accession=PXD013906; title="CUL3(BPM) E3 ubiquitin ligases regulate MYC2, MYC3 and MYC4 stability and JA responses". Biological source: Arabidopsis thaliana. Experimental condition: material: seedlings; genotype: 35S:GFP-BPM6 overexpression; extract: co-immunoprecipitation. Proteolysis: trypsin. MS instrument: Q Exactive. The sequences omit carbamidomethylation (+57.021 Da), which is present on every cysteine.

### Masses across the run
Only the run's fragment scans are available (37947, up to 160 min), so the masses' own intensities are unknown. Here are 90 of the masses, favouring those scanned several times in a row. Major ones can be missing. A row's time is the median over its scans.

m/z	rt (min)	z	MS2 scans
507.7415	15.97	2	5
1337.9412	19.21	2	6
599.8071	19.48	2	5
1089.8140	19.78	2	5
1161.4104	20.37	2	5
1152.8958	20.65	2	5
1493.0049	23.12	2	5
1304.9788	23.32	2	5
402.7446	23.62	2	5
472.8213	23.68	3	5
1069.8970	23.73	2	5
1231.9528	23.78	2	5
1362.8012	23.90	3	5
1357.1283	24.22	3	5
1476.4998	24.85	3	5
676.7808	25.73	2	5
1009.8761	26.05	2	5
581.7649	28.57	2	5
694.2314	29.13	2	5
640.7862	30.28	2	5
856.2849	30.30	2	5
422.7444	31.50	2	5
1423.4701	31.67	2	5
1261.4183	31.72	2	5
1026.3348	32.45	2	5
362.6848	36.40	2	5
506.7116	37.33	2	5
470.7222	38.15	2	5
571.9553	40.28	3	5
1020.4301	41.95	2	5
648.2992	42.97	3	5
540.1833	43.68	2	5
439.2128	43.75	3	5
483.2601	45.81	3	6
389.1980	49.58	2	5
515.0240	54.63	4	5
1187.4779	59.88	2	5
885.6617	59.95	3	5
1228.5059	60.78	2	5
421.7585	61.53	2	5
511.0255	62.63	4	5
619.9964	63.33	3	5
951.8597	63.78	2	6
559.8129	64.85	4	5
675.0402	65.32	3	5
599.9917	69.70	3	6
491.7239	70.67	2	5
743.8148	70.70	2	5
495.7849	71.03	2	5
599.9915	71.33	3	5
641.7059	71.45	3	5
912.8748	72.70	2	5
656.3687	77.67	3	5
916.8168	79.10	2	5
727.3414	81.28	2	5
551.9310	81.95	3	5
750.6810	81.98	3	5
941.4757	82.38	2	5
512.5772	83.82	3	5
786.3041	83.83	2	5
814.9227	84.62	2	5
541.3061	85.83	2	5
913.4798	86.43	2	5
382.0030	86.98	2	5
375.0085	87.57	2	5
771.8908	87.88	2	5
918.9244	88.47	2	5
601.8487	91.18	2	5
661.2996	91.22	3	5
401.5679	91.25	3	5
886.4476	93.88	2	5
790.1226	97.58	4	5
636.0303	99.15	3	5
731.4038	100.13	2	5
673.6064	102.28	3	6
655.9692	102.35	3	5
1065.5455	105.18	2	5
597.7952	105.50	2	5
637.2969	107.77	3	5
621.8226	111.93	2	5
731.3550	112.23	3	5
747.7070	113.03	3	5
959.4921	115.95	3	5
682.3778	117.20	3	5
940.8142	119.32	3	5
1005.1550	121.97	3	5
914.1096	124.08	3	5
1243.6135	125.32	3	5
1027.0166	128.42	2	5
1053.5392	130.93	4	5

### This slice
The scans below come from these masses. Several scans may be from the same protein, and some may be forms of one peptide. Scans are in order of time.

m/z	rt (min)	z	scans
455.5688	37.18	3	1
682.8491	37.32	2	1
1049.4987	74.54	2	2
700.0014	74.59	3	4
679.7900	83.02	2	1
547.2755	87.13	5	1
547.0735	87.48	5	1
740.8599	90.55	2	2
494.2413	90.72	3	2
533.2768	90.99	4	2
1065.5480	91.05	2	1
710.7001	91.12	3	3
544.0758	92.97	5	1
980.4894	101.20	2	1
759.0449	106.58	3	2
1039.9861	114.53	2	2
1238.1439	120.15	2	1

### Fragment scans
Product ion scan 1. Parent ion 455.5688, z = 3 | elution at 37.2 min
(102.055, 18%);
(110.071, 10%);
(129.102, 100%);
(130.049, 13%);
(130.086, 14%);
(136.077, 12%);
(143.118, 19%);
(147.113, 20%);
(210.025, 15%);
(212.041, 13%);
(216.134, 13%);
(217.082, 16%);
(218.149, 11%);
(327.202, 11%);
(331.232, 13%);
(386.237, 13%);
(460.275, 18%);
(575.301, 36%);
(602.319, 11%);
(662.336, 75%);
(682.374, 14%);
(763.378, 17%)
Hits: {"SKAVSETSDELAK": "99%"}
Protein: Chlorophyll a-b binding protein CP26, chloroplastic (LHCB5, Q9XF89)
Peak identities: 102.055 imm. E; 129.102 y1-H2O; 130.086 y1-NH3; 147.113 y1; 216.134 b2; 217.082 int SE; 218.149 y2; 331.232 y3; 386.237 b4; 460.275 y4; 575.301 y5; 602.319 b6; 662.336 y6; 763.378 y7

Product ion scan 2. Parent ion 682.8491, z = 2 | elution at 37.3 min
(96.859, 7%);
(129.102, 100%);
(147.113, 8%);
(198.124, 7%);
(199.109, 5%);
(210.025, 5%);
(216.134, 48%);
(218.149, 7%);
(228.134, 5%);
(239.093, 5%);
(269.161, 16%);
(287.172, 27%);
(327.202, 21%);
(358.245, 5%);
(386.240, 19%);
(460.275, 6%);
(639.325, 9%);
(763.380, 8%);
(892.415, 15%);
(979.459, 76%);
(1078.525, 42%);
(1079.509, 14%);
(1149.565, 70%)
The same neutral mass as scan 1, in a different charge state and at about the same time. Recurring here: that scan's b2, b4, y1, y2, y4 and y7.
Hits: {"SKAVSETSDELAK": "99%"}
Protein: Chlorophyll a-b binding protein CP26, chloroplastic (LHCB5, Q9XF89)
Peak identities: 129.102 y1-H2O; 147.113 y1; 198.124 b2-H2O; 199.109 b2-NH3; 216.134 b2; 218.149 y2; 269.161 b3-H2O; 287.172 b3; 358.245 a4; 386.240 b4; 460.275 y4; 639.325 y12 2+; 763.380 y7; 892.415 y8; 979.459 y9; 1078.525 y10; 1149.565 y11

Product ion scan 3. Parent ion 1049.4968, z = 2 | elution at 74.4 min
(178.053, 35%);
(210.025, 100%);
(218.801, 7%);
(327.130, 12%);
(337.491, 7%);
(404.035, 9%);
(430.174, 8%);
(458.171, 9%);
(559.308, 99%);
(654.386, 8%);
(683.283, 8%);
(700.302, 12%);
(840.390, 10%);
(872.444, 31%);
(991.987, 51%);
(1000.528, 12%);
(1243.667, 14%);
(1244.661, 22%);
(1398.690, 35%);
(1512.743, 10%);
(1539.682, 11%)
Hits: {"DPNMKNPWDKPTDPDSIK": "90%"}
Protein: NAD(P)H-quinone oxidoreductase subunit L, chloroplastic (ndhL, Q9CAC5)
Peak identities: 327.130 b3; 430.174 a4; 458.171 b4; 559.308 y5; 683.283 b6-NH3; 700.302 b6; 872.444 y8; 991.987 y17 2+; 1000.528 y9; 1398.690 y12; 1512.743 y13; 1539.682 b13

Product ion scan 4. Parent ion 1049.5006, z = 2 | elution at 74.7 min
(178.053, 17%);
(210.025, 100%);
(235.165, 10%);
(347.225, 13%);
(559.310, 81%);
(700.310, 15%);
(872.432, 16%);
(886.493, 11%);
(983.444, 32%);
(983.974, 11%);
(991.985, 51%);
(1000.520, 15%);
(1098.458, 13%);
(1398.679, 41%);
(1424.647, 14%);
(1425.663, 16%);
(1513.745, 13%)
The same precursor as scan 3 and at about the same time. Shared peaks include that scan's b6, y5, y8, y9, y12 and y17 2+.
Hits: {"DPNMKNPWDKPTDPDSIK": "90%"}
Protein: NAD(P)H-quinone oxidoreductase subunit L, chloroplastic (ndhL, Q9CAC5)
Peak identities: 347.225 y3; 559.310 y5; 700.310 b6; 872.432 y8; 983.444 b8; 991.985 y17 2+; 1000.520 y9; 1098.458 b9; 1398.679 y12; 1424.647 b12

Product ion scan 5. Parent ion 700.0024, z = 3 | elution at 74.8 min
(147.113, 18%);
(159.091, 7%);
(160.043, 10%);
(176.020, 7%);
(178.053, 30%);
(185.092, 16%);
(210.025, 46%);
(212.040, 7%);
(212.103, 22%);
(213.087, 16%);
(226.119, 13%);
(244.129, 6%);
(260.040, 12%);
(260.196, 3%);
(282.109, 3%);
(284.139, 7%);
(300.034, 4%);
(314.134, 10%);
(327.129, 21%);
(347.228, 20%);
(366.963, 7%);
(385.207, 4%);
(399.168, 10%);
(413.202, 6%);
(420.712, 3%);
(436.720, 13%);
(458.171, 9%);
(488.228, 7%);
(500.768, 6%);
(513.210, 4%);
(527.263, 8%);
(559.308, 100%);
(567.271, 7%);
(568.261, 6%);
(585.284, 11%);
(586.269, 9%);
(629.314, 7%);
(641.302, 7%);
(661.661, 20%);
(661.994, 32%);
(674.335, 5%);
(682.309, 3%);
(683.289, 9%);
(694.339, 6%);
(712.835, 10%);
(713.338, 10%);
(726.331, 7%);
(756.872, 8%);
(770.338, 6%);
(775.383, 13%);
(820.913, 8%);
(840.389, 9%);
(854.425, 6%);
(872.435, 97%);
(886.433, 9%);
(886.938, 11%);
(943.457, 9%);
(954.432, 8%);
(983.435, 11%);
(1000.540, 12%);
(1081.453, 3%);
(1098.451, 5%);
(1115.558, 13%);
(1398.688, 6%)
The same neutral mass as scan 4, at another charge and at about the same time. The peaks in common include that scan's b8, y3, y5, y8, y9 and y12.
Hits: {"DPNMKNPWDKPTDPDSIK": "99%"}
Protein: NAD(P)H-quinone oxidoreductase subunit L, chloroplastic (ndhL, Q9CAC5)
Peak identities: 147.113 y1; 159.091 imm. W; 185.092 a2; 212.103 int PN; 213.087 b2; 244.129 int DK; 260.196 y2; 284.139 int PW; 314.134 int PTD; 327.129 b3; 347.228 y3; 399.168 int PWD; 413.202 int PDSI; 436.720 y8 2+; 458.171 b4; 488.228 int NMKN; 500.768 y9 2+; 513.210 int NPWD; 527.263 int PWDK; 559.308 y5; 585.284 int PNMKN; 586.269 b5; 661.661 y17 3+; 661.994 y17 3+ 13C; 674.335 y6; 712.835 b12 2+; 713.338 b12 2+ 13C; 756.872 y13 2+; 775.383 y7; 820.913 y14 2+; 854.425 y8-H2O; 872.435 y8; 886.433 y15 2+; 886.938 y15 2+ 13C; 943.457 y16 2+; 983.435 b8; 1000.540 y9; 1115.558 y10; 1398.688 y12

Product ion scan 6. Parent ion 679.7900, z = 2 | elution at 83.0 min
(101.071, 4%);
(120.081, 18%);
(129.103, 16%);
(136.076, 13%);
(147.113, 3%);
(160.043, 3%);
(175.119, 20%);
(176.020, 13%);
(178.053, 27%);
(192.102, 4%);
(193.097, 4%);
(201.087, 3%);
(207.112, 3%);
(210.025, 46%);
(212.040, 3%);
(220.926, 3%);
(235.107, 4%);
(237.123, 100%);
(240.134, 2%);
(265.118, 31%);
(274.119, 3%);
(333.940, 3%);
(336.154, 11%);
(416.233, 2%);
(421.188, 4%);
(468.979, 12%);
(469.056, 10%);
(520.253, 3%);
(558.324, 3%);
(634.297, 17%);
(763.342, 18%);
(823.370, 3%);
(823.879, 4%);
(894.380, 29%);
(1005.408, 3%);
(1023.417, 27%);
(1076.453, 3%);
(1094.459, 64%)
Hits: {"TYAEMENVMDR": "99%"}
Protein: GrpE protein homolog 2, mitochondrial (Mge2, Q8LB47)
Peak identities: 136.076 imm. Y; 175.119 y1; 201.087 int AE; 207.112 int YA-CO; 235.107 int YA; 237.123 a2; 265.118 b2; 336.154 b3; 421.188 y3; 520.253 y4; 634.297 y5; 763.342 y6; 894.380 y7; 1005.408 y8-H2O; 1023.417 y8; 1076.453 y9-H2O; 1094.459 y9

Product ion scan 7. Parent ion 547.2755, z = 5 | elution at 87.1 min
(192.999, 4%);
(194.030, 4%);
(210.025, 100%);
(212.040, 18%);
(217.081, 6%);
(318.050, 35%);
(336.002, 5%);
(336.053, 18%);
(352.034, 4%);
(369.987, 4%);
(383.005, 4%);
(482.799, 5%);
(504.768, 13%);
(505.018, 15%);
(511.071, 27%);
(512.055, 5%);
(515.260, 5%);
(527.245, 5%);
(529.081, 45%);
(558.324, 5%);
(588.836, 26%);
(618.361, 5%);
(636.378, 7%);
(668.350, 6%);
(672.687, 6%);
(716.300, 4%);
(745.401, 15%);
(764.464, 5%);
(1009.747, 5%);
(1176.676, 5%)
Hits: {"DPNM[Oxidation]KNPWDKPTDPDSIKNVYLK via the M+1 peak": "75%", "DP[Oxidation]NMKNPWDKPTDPDSIKNVYLK via the M+1 peak": "5%"}
Protein: NAD(P)H-quinone oxidoreductase subunit L, chloroplastic (ndhL, Q9CAC5), if the peptide is right
Peak identities for the first candidate: 482.799 y8 2+; 588.836 y10 2+; 636.378 y5; 672.687 y17 3+; 716.300 b6; 745.401 y13 2+; 764.464 y6; 1176.676 y10

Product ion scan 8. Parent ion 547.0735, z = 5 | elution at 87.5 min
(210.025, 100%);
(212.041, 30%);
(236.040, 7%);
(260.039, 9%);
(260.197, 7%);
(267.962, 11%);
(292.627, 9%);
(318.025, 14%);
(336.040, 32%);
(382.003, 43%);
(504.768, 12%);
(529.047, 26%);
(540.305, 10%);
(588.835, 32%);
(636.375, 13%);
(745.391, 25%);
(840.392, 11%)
Hits: {"DPNM[Oxidation]KNPWDKPTDPDSIKNVYLK": "60%"}
Protein: NAD(P)H-quinone oxidoreductase subunit L, chloroplastic (ndhL, Q9CAC5), if the peptide is right
Peak identities: 260.197 y2; 292.627 b5-H2O 2+; 540.305 y9 2+; 588.835 y10 2+; 636.375 y5; 745.391 y13 2+

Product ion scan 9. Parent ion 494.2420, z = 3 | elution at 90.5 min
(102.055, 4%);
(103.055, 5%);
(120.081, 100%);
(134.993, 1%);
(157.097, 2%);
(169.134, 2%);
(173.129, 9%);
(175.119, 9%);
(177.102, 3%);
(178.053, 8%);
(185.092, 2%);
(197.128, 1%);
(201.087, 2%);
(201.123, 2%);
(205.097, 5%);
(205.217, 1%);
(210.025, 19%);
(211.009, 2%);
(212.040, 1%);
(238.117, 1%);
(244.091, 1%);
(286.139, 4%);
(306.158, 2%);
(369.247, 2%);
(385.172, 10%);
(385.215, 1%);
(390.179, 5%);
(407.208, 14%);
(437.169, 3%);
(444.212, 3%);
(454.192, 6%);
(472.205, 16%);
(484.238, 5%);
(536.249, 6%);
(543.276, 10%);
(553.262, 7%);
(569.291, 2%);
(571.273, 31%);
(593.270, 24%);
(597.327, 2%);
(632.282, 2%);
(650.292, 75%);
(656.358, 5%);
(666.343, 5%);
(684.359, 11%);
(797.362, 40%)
Hits: {"SPTGEVIFGGETMR": "99%"}
Protein: Photosystem II CP43 reaction center protein (psbC, P56778)
Peak identities: 102.055 imm. E; 120.081 imm. F; 157.097 a2; 175.119 y1; 177.102 int FG-CO; 185.092 b2; 205.097 int FG; 244.091 int GGE; 286.139 b3; 306.158 y2; 385.172 int PTGE; 390.179 y3-NH3; 407.208 y3; 444.212 a5; 454.192 b5-H2O; 472.205 b5; 484.238 int PTGEV; 536.249 y4; 543.276 a6; 553.262 b6-H2O; 571.273 b6; 593.270 y5; 597.327 int PTGEVI; 632.282 y6-H2O; 650.292 y6; 656.358 a7; 666.343 b7-H2O; 684.359 b7; 797.362 y7

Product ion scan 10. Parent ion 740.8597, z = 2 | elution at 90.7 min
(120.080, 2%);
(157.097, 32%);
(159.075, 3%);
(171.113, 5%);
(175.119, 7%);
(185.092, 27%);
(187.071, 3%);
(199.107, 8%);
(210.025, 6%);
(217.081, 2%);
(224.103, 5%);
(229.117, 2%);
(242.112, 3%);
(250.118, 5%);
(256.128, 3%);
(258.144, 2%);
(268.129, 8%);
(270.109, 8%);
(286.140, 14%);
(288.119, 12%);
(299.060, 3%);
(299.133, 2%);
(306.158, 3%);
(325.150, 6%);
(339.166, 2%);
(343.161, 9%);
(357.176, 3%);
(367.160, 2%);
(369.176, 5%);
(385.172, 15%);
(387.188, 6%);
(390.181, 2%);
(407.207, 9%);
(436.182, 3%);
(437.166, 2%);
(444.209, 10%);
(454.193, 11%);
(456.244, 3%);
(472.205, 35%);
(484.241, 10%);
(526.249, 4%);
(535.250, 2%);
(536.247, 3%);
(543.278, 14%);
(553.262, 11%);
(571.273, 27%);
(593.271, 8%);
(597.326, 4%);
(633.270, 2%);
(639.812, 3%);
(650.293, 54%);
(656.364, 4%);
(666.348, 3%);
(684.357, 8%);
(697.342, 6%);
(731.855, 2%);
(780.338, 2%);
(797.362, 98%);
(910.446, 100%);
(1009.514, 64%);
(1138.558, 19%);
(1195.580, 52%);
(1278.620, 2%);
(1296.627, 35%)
The same neutral mass as scan 9, in a different charge state and at about the same time. Shared peaks include scan 9's b7, y1, y2, y3, y4, y5, y6 and y7.
Hits: {"SPTGEVIFGGETMR": "99%"}
Protein: Photosystem II CP43 reaction center protein (psbC, P56778)
Peak identities: 120.080 imm. F; 157.097 a2; 159.075 int TG; 171.113 int PT-CO; 175.119 y1; 185.092 b2; 187.071 int GE; 199.107 int PT; 229.117 int EV; 256.128 int PTG; 258.144 a3; 268.129 b3-H2O; 270.109 int TGE-H2O; 286.140 b3; 288.119 int TGE; 306.158 y2; 325.150 b4-H2O; 343.161 b4; 385.172 int PTGE; 387.188 int TGEV; 390.181 y3-NH3; 407.207 y3; 444.209 a5; 454.193 b5-H2O; 472.205 b5; 484.241 int PTGEV; 536.247 y4; 543.278 a6; 553.262 b6-H2O; 571.273 b6; 593.271 y5; 597.326 int PTGEVI; 633.270 y6-NH3; 639.812 y12-H2O 2+; 650.293 y6; 656.364 a7; 666.348 b7-H2O; 684.357 b7; 697.342 y13 2+; 731.855 prec-H2O 2+; 780.338 y7-NH3; 797.362 y7; 910.446 y8; 1009.514 y9; 1138.558 y10; 1195.580 y11; 1278.620 y12-H2O; 1296.627 y12

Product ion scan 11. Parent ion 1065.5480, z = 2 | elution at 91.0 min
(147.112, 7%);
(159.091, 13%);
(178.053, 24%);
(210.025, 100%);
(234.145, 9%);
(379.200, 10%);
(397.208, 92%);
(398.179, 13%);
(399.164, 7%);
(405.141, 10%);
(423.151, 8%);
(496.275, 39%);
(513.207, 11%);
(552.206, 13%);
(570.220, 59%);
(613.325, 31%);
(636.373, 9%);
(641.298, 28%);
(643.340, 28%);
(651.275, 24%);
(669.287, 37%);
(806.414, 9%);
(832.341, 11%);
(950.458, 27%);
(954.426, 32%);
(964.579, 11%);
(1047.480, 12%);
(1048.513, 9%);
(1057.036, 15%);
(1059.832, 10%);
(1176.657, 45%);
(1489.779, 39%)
Hits: {"NPWDKPTDPDSIKNVYLK": "90%"}
Protein: NAD(P)H-quinone oxidoreductase subunit L, chloroplastic (ndhL, Q9CAC5)
Peak identities: 147.112 y1; 159.091 imm. W; 398.179 b3; 399.164 int PWD; 513.207 b4; 636.373 y5; 641.298 b5; 954.426 b8; 964.579 y8; 1057.036 prec-NH3 2+; 1176.657 y10; 1489.779 y13

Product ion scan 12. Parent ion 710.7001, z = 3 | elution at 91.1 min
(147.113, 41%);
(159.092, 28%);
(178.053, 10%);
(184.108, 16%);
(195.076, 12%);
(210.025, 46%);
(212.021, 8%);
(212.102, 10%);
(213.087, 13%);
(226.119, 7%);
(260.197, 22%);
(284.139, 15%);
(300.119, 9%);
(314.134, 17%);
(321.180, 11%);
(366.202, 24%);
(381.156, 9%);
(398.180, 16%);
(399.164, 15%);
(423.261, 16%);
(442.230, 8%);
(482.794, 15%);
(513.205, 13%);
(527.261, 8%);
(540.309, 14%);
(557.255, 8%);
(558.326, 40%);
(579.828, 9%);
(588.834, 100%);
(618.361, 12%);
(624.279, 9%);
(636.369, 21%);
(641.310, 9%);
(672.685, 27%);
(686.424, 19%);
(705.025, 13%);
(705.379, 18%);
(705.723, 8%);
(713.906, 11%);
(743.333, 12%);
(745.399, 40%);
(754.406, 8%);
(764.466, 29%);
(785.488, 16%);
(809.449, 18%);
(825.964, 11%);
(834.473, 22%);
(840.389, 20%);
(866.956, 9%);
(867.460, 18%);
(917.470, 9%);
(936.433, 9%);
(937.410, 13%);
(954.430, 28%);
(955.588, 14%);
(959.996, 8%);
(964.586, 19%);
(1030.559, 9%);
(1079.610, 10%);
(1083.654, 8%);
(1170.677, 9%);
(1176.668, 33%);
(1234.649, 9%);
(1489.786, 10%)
Same neutral mass as scan 11, at another charge and at about the same time. Recurring here: that scan's b4, b5, b8, y1, y5, y8, y10 and y13.
Hits: {"NPWDKPTDPDSIKNVYLK": "99%"}
Protein: NAD(P)H-quinone oxidoreductase subunit L, chloroplastic (ndhL, Q9CAC5)
Peak identities: 147.113 y1; 159.092 imm. W; 184.108 a2; 195.076 b2-NH3; 212.102 b2; 213.087 int DP; 260.197 y2; 284.139 int PW; 300.119 int PDS; 314.134 int PTD; 381.156 b3-NH3; 398.180 b3; 399.164 int PWD; 423.261 y3; 442.230 int DKPT; 482.794 y8 2+; 513.205 b4; 527.261 int PWDK; 540.309 y9 2+; 579.828 y10-H2O 2+; 588.834 y10 2+; 624.279 b5-NH3; 636.369 y5; 641.310 b5; 672.685 y17 3+; 705.025 prec-NH3 3+; 745.399 y13 2+; 764.466 y6; 809.449 y14 2+; 866.956 y15 2+; 867.460 y15 2+ 13C; 937.410 b8-NH3; 954.430 b8; 959.996 y16 2+; 964.586 y8; 1079.610 y9; 1176.668 y10; 1489.786 y13

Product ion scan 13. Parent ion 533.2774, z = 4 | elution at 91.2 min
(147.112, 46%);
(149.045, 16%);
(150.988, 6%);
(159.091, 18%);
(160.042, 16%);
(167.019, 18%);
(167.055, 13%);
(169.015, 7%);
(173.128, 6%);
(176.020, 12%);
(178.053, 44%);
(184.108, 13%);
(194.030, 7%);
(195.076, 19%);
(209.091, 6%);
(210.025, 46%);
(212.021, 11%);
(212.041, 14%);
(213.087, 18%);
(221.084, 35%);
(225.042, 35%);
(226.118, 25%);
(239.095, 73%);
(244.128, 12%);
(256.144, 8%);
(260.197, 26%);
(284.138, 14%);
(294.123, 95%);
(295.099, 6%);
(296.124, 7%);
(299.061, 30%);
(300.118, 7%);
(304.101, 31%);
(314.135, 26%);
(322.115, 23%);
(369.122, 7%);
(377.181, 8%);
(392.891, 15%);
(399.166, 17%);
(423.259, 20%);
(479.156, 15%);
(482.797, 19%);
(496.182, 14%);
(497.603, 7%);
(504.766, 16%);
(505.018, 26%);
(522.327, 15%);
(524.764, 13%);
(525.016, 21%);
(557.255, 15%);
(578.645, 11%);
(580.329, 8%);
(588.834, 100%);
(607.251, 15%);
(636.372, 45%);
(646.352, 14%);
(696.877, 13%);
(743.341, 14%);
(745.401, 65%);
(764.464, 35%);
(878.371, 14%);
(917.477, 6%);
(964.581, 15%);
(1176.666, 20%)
Same neutral mass as scan 11, in a different charge state and at about the same time. Shared peaks include that scan's y1, y5, y8 and y10.
Hits: {"NPWDKPTDPDSIKNVYLK": "99%"}
Protein: NAD(P)H-quinone oxidoreductase subunit L, chloroplastic (ndhL, Q9CAC5)
Peak identities: 147.112 y1; 159.091 imm. W; 184.108 a2; 195.076 b2-NH3; 260.197 y2; 296.124 int PTD-H2O; 300.118 int PDS; 314.135 int PTD; 377.181 int NVY; 392.891 y10 3+; 399.166 int PWD; 423.259 y3; 482.797 y8 2+; 496.182 b4-NH3; 504.766 y17 4+; 505.018 y17 4+ 13C; 522.327 y4; 580.329 y10-NH3 2+; 588.834 y10 2+; 636.372 y5; 646.352 y11 2+; 696.877 y12 2+; 745.401 y13 2+; 764.464 y6; 964.581 y8; 1176.666 y10

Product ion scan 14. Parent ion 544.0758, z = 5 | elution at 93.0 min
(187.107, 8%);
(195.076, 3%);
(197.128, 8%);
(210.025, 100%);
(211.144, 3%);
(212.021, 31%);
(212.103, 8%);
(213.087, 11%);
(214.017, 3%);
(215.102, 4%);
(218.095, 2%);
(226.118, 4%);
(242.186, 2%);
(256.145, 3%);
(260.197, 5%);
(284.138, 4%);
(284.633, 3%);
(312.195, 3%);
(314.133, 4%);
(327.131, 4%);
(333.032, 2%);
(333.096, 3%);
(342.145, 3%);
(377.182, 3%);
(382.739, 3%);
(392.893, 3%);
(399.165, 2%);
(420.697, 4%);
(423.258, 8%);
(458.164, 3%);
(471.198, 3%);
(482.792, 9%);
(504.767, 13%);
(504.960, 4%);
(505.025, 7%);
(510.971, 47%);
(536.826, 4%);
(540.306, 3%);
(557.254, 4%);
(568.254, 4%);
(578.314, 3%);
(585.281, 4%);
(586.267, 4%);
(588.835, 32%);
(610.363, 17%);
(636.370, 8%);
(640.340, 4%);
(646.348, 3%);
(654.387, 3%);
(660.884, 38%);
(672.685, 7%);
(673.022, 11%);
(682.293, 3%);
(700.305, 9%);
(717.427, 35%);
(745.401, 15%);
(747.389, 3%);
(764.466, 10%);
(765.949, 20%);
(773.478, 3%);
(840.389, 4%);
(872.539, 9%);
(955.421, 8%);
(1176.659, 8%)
Hits: {"DPNMKNPWDKPTDPDSIKNVYLK via the M+1 peak": "99%"}
Protein: NAD(P)H-quinone oxidoreductase subunit L, chloroplastic (ndhL, Q9CAC5)
Peak identities: 195.076 b2-H2O; 213.087 b2; 242.186 y2-H2O; 260.197 y2; 284.633 b5-H2O 2+; 314.133 int PTD; 327.131 b3; 342.145 b6-NH3 2+; 377.182 int NVY; 382.739 y6 2+; 392.893 y10 3+; 399.165 int PWD; 423.258 y3; 458.164 b4; 482.792 y8 2+; 540.306 y9 2+; 568.254 b5-H2O; 578.314 y15 3+; 585.281 int PNMKN; 586.267 b5; 588.835 y10 2+; 636.370 y5; 640.340 y16 3+; 646.348 y11 2+; 672.685 y17 3+; 673.022 y17 3+ 13C; 682.293 b6-H2O; 700.305 b6; 745.401 y13 2+; 764.466 y6; 1176.659 y10

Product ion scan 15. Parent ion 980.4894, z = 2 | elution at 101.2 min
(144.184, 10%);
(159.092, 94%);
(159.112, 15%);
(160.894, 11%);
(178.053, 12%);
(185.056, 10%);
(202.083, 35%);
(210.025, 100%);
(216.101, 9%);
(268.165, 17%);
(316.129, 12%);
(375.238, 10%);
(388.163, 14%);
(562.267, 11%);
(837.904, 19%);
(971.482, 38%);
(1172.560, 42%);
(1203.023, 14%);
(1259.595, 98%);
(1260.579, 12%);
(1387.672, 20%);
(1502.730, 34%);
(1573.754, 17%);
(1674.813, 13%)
Hits: unknown

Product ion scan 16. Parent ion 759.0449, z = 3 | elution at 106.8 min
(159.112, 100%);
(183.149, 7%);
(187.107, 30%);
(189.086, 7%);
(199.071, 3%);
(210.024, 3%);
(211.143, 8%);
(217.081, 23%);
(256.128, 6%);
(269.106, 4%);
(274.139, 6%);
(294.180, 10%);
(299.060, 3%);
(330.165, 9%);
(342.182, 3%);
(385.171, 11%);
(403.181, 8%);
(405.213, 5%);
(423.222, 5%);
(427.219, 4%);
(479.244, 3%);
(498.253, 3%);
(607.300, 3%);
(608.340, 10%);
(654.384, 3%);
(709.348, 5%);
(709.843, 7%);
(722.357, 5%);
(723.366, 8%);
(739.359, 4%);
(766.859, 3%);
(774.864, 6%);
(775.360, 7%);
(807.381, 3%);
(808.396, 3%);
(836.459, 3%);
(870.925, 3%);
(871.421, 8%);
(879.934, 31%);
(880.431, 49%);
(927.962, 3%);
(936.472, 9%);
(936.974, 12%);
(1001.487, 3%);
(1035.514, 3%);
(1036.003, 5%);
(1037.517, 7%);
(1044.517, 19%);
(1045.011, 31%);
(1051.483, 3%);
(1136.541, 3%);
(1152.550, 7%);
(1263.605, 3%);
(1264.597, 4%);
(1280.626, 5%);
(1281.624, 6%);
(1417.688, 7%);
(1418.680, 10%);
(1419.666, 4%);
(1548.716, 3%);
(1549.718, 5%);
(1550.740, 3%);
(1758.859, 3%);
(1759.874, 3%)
Hits: no confident match
Several fragments fit a peptide of similar m/z: SVSELPIM[Oxidation]HQDWLNGKEFK, charge 3, m/z 758.71; its peaks: 187.107 b2; 274.139 b3; 294.180 y2; 403.181 b4; 423.222 y3; 608.340 y5; 1758.859 y14

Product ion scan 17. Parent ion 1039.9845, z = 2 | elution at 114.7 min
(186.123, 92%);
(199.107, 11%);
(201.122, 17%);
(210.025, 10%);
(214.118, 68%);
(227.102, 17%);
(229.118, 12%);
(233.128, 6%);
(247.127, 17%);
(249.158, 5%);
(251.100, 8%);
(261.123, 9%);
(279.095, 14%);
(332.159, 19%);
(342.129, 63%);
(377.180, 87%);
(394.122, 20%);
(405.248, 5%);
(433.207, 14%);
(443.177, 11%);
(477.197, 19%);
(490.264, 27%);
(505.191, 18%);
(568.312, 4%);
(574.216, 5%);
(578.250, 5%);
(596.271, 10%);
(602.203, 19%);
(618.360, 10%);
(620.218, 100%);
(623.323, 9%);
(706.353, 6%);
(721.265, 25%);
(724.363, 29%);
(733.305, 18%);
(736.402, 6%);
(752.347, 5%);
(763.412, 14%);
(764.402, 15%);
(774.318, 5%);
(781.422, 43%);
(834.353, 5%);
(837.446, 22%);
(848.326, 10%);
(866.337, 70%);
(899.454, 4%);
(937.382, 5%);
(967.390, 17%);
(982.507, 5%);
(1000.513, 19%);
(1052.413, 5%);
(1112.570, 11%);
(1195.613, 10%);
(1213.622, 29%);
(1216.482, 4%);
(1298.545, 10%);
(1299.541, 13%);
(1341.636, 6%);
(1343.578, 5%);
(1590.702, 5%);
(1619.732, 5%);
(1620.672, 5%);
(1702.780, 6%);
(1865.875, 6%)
Hits: {"NVYLKYPYATPEDYDLD": "99%"}
Protein: NAD(P)H-quinone oxidoreductase subunit L, chloroplastic (ndhL, Q9CAC5)
Peak identities: 186.123 a2; 199.107 int TP; 214.118 b2; 227.102 int PE; 229.118 y2-H2O; 233.128 int YP-CO; 247.127 y2; 251.100 int DY-CO; 261.123 int YP; 279.095 int DY; 332.159 int PYA; 342.129 int PED; 377.180 b3; 394.122 int DYD; 405.248 int YLK; 433.207 int PYAT; 443.177 int TPED; 490.264 b4; 505.191 int PEDY; 568.312 int YLKY; 618.360 b5; 620.218 int PEDYD; 733.305 int PEDYDL; 763.412 b6-H2O; 764.402 b6-NH3; 781.422 b6; 848.326 y7-H2O; 866.337 y7; 967.390 y8; 1112.570 b9; 1195.613 b10-H2O; 1213.622 b10; 1298.545 y11; 1299.541 y11 13C; 1702.780 y14

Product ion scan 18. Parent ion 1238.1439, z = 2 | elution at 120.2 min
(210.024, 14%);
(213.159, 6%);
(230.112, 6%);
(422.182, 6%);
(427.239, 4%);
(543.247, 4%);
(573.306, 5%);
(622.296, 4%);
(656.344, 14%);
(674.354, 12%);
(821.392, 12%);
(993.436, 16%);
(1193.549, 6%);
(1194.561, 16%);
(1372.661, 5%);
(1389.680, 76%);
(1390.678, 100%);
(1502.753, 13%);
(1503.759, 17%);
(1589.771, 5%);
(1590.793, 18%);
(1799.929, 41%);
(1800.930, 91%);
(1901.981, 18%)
Hits: {"VVM[Oxidation]TQTPLSLPVSLGDQASISCR": "90%"}
Peak identities: 422.182 y3; 622.296 y5; 821.392 y7; 993.436 y9; 1193.549 y11; 1372.661 y13-NH3; 1389.680 y13; 1390.678 y13 13C; 1502.753 y14; 1503.759 y14 13C; 1589.771 y15; 1799.929 y17

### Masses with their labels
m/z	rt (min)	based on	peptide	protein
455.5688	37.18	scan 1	SKAVSETSDELAK	LHCB5
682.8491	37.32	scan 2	SKAVSETSDELAK	LHCB5
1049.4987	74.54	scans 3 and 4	DPNMKNPWDKPTDPDSIK	ndhL
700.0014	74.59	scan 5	DPNMKNPWDKPTDPDSIK	ndhL
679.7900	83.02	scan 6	TYAEMENVMDR	Mge2
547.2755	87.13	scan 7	DPNM[Oxidation]KNPWDKPTDPDSIKNVYLK via the M+1 peak (uncertain)	ndhL, if the peptide is right
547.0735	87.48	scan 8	DPNM[Oxidation]KNPWDKPTDPDSIKNVYLK (uncertain)	ndhL, if the peptide is right
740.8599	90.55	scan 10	SPTGEVIFGGETMR	psbC
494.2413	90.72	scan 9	SPTGEVIFGGETMR	psbC
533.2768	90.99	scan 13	NPWDKPTDPDSIKNVYLK	ndhL
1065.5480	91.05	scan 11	NPWDKPTDPDSIKNVYLK	ndhL
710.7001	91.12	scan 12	NPWDKPTDPDSIKNVYLK	ndhL
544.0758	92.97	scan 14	DPNMKNPWDKPTDPDSIKNVYLK via the M+1 peak	ndhL
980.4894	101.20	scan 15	not assigned	-
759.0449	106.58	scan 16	not assigned	-
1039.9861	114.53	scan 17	NVYLKYPYATPEDYDLD	ndhL
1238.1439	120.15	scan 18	VVM[Oxidation]TQTPLSLPVSLGDQASISCR	-

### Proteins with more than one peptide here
- Scans 3, 4, 5, 11, 12, 13, 14 and 17: 4 peptides of NAD(P)H-quinone oxidoreductase subunit L, chloroplastic (ndhL, Q9CAC5). These scans cover residues 157-191 of its 191 residues. Scans 7 and 8 may belong here too.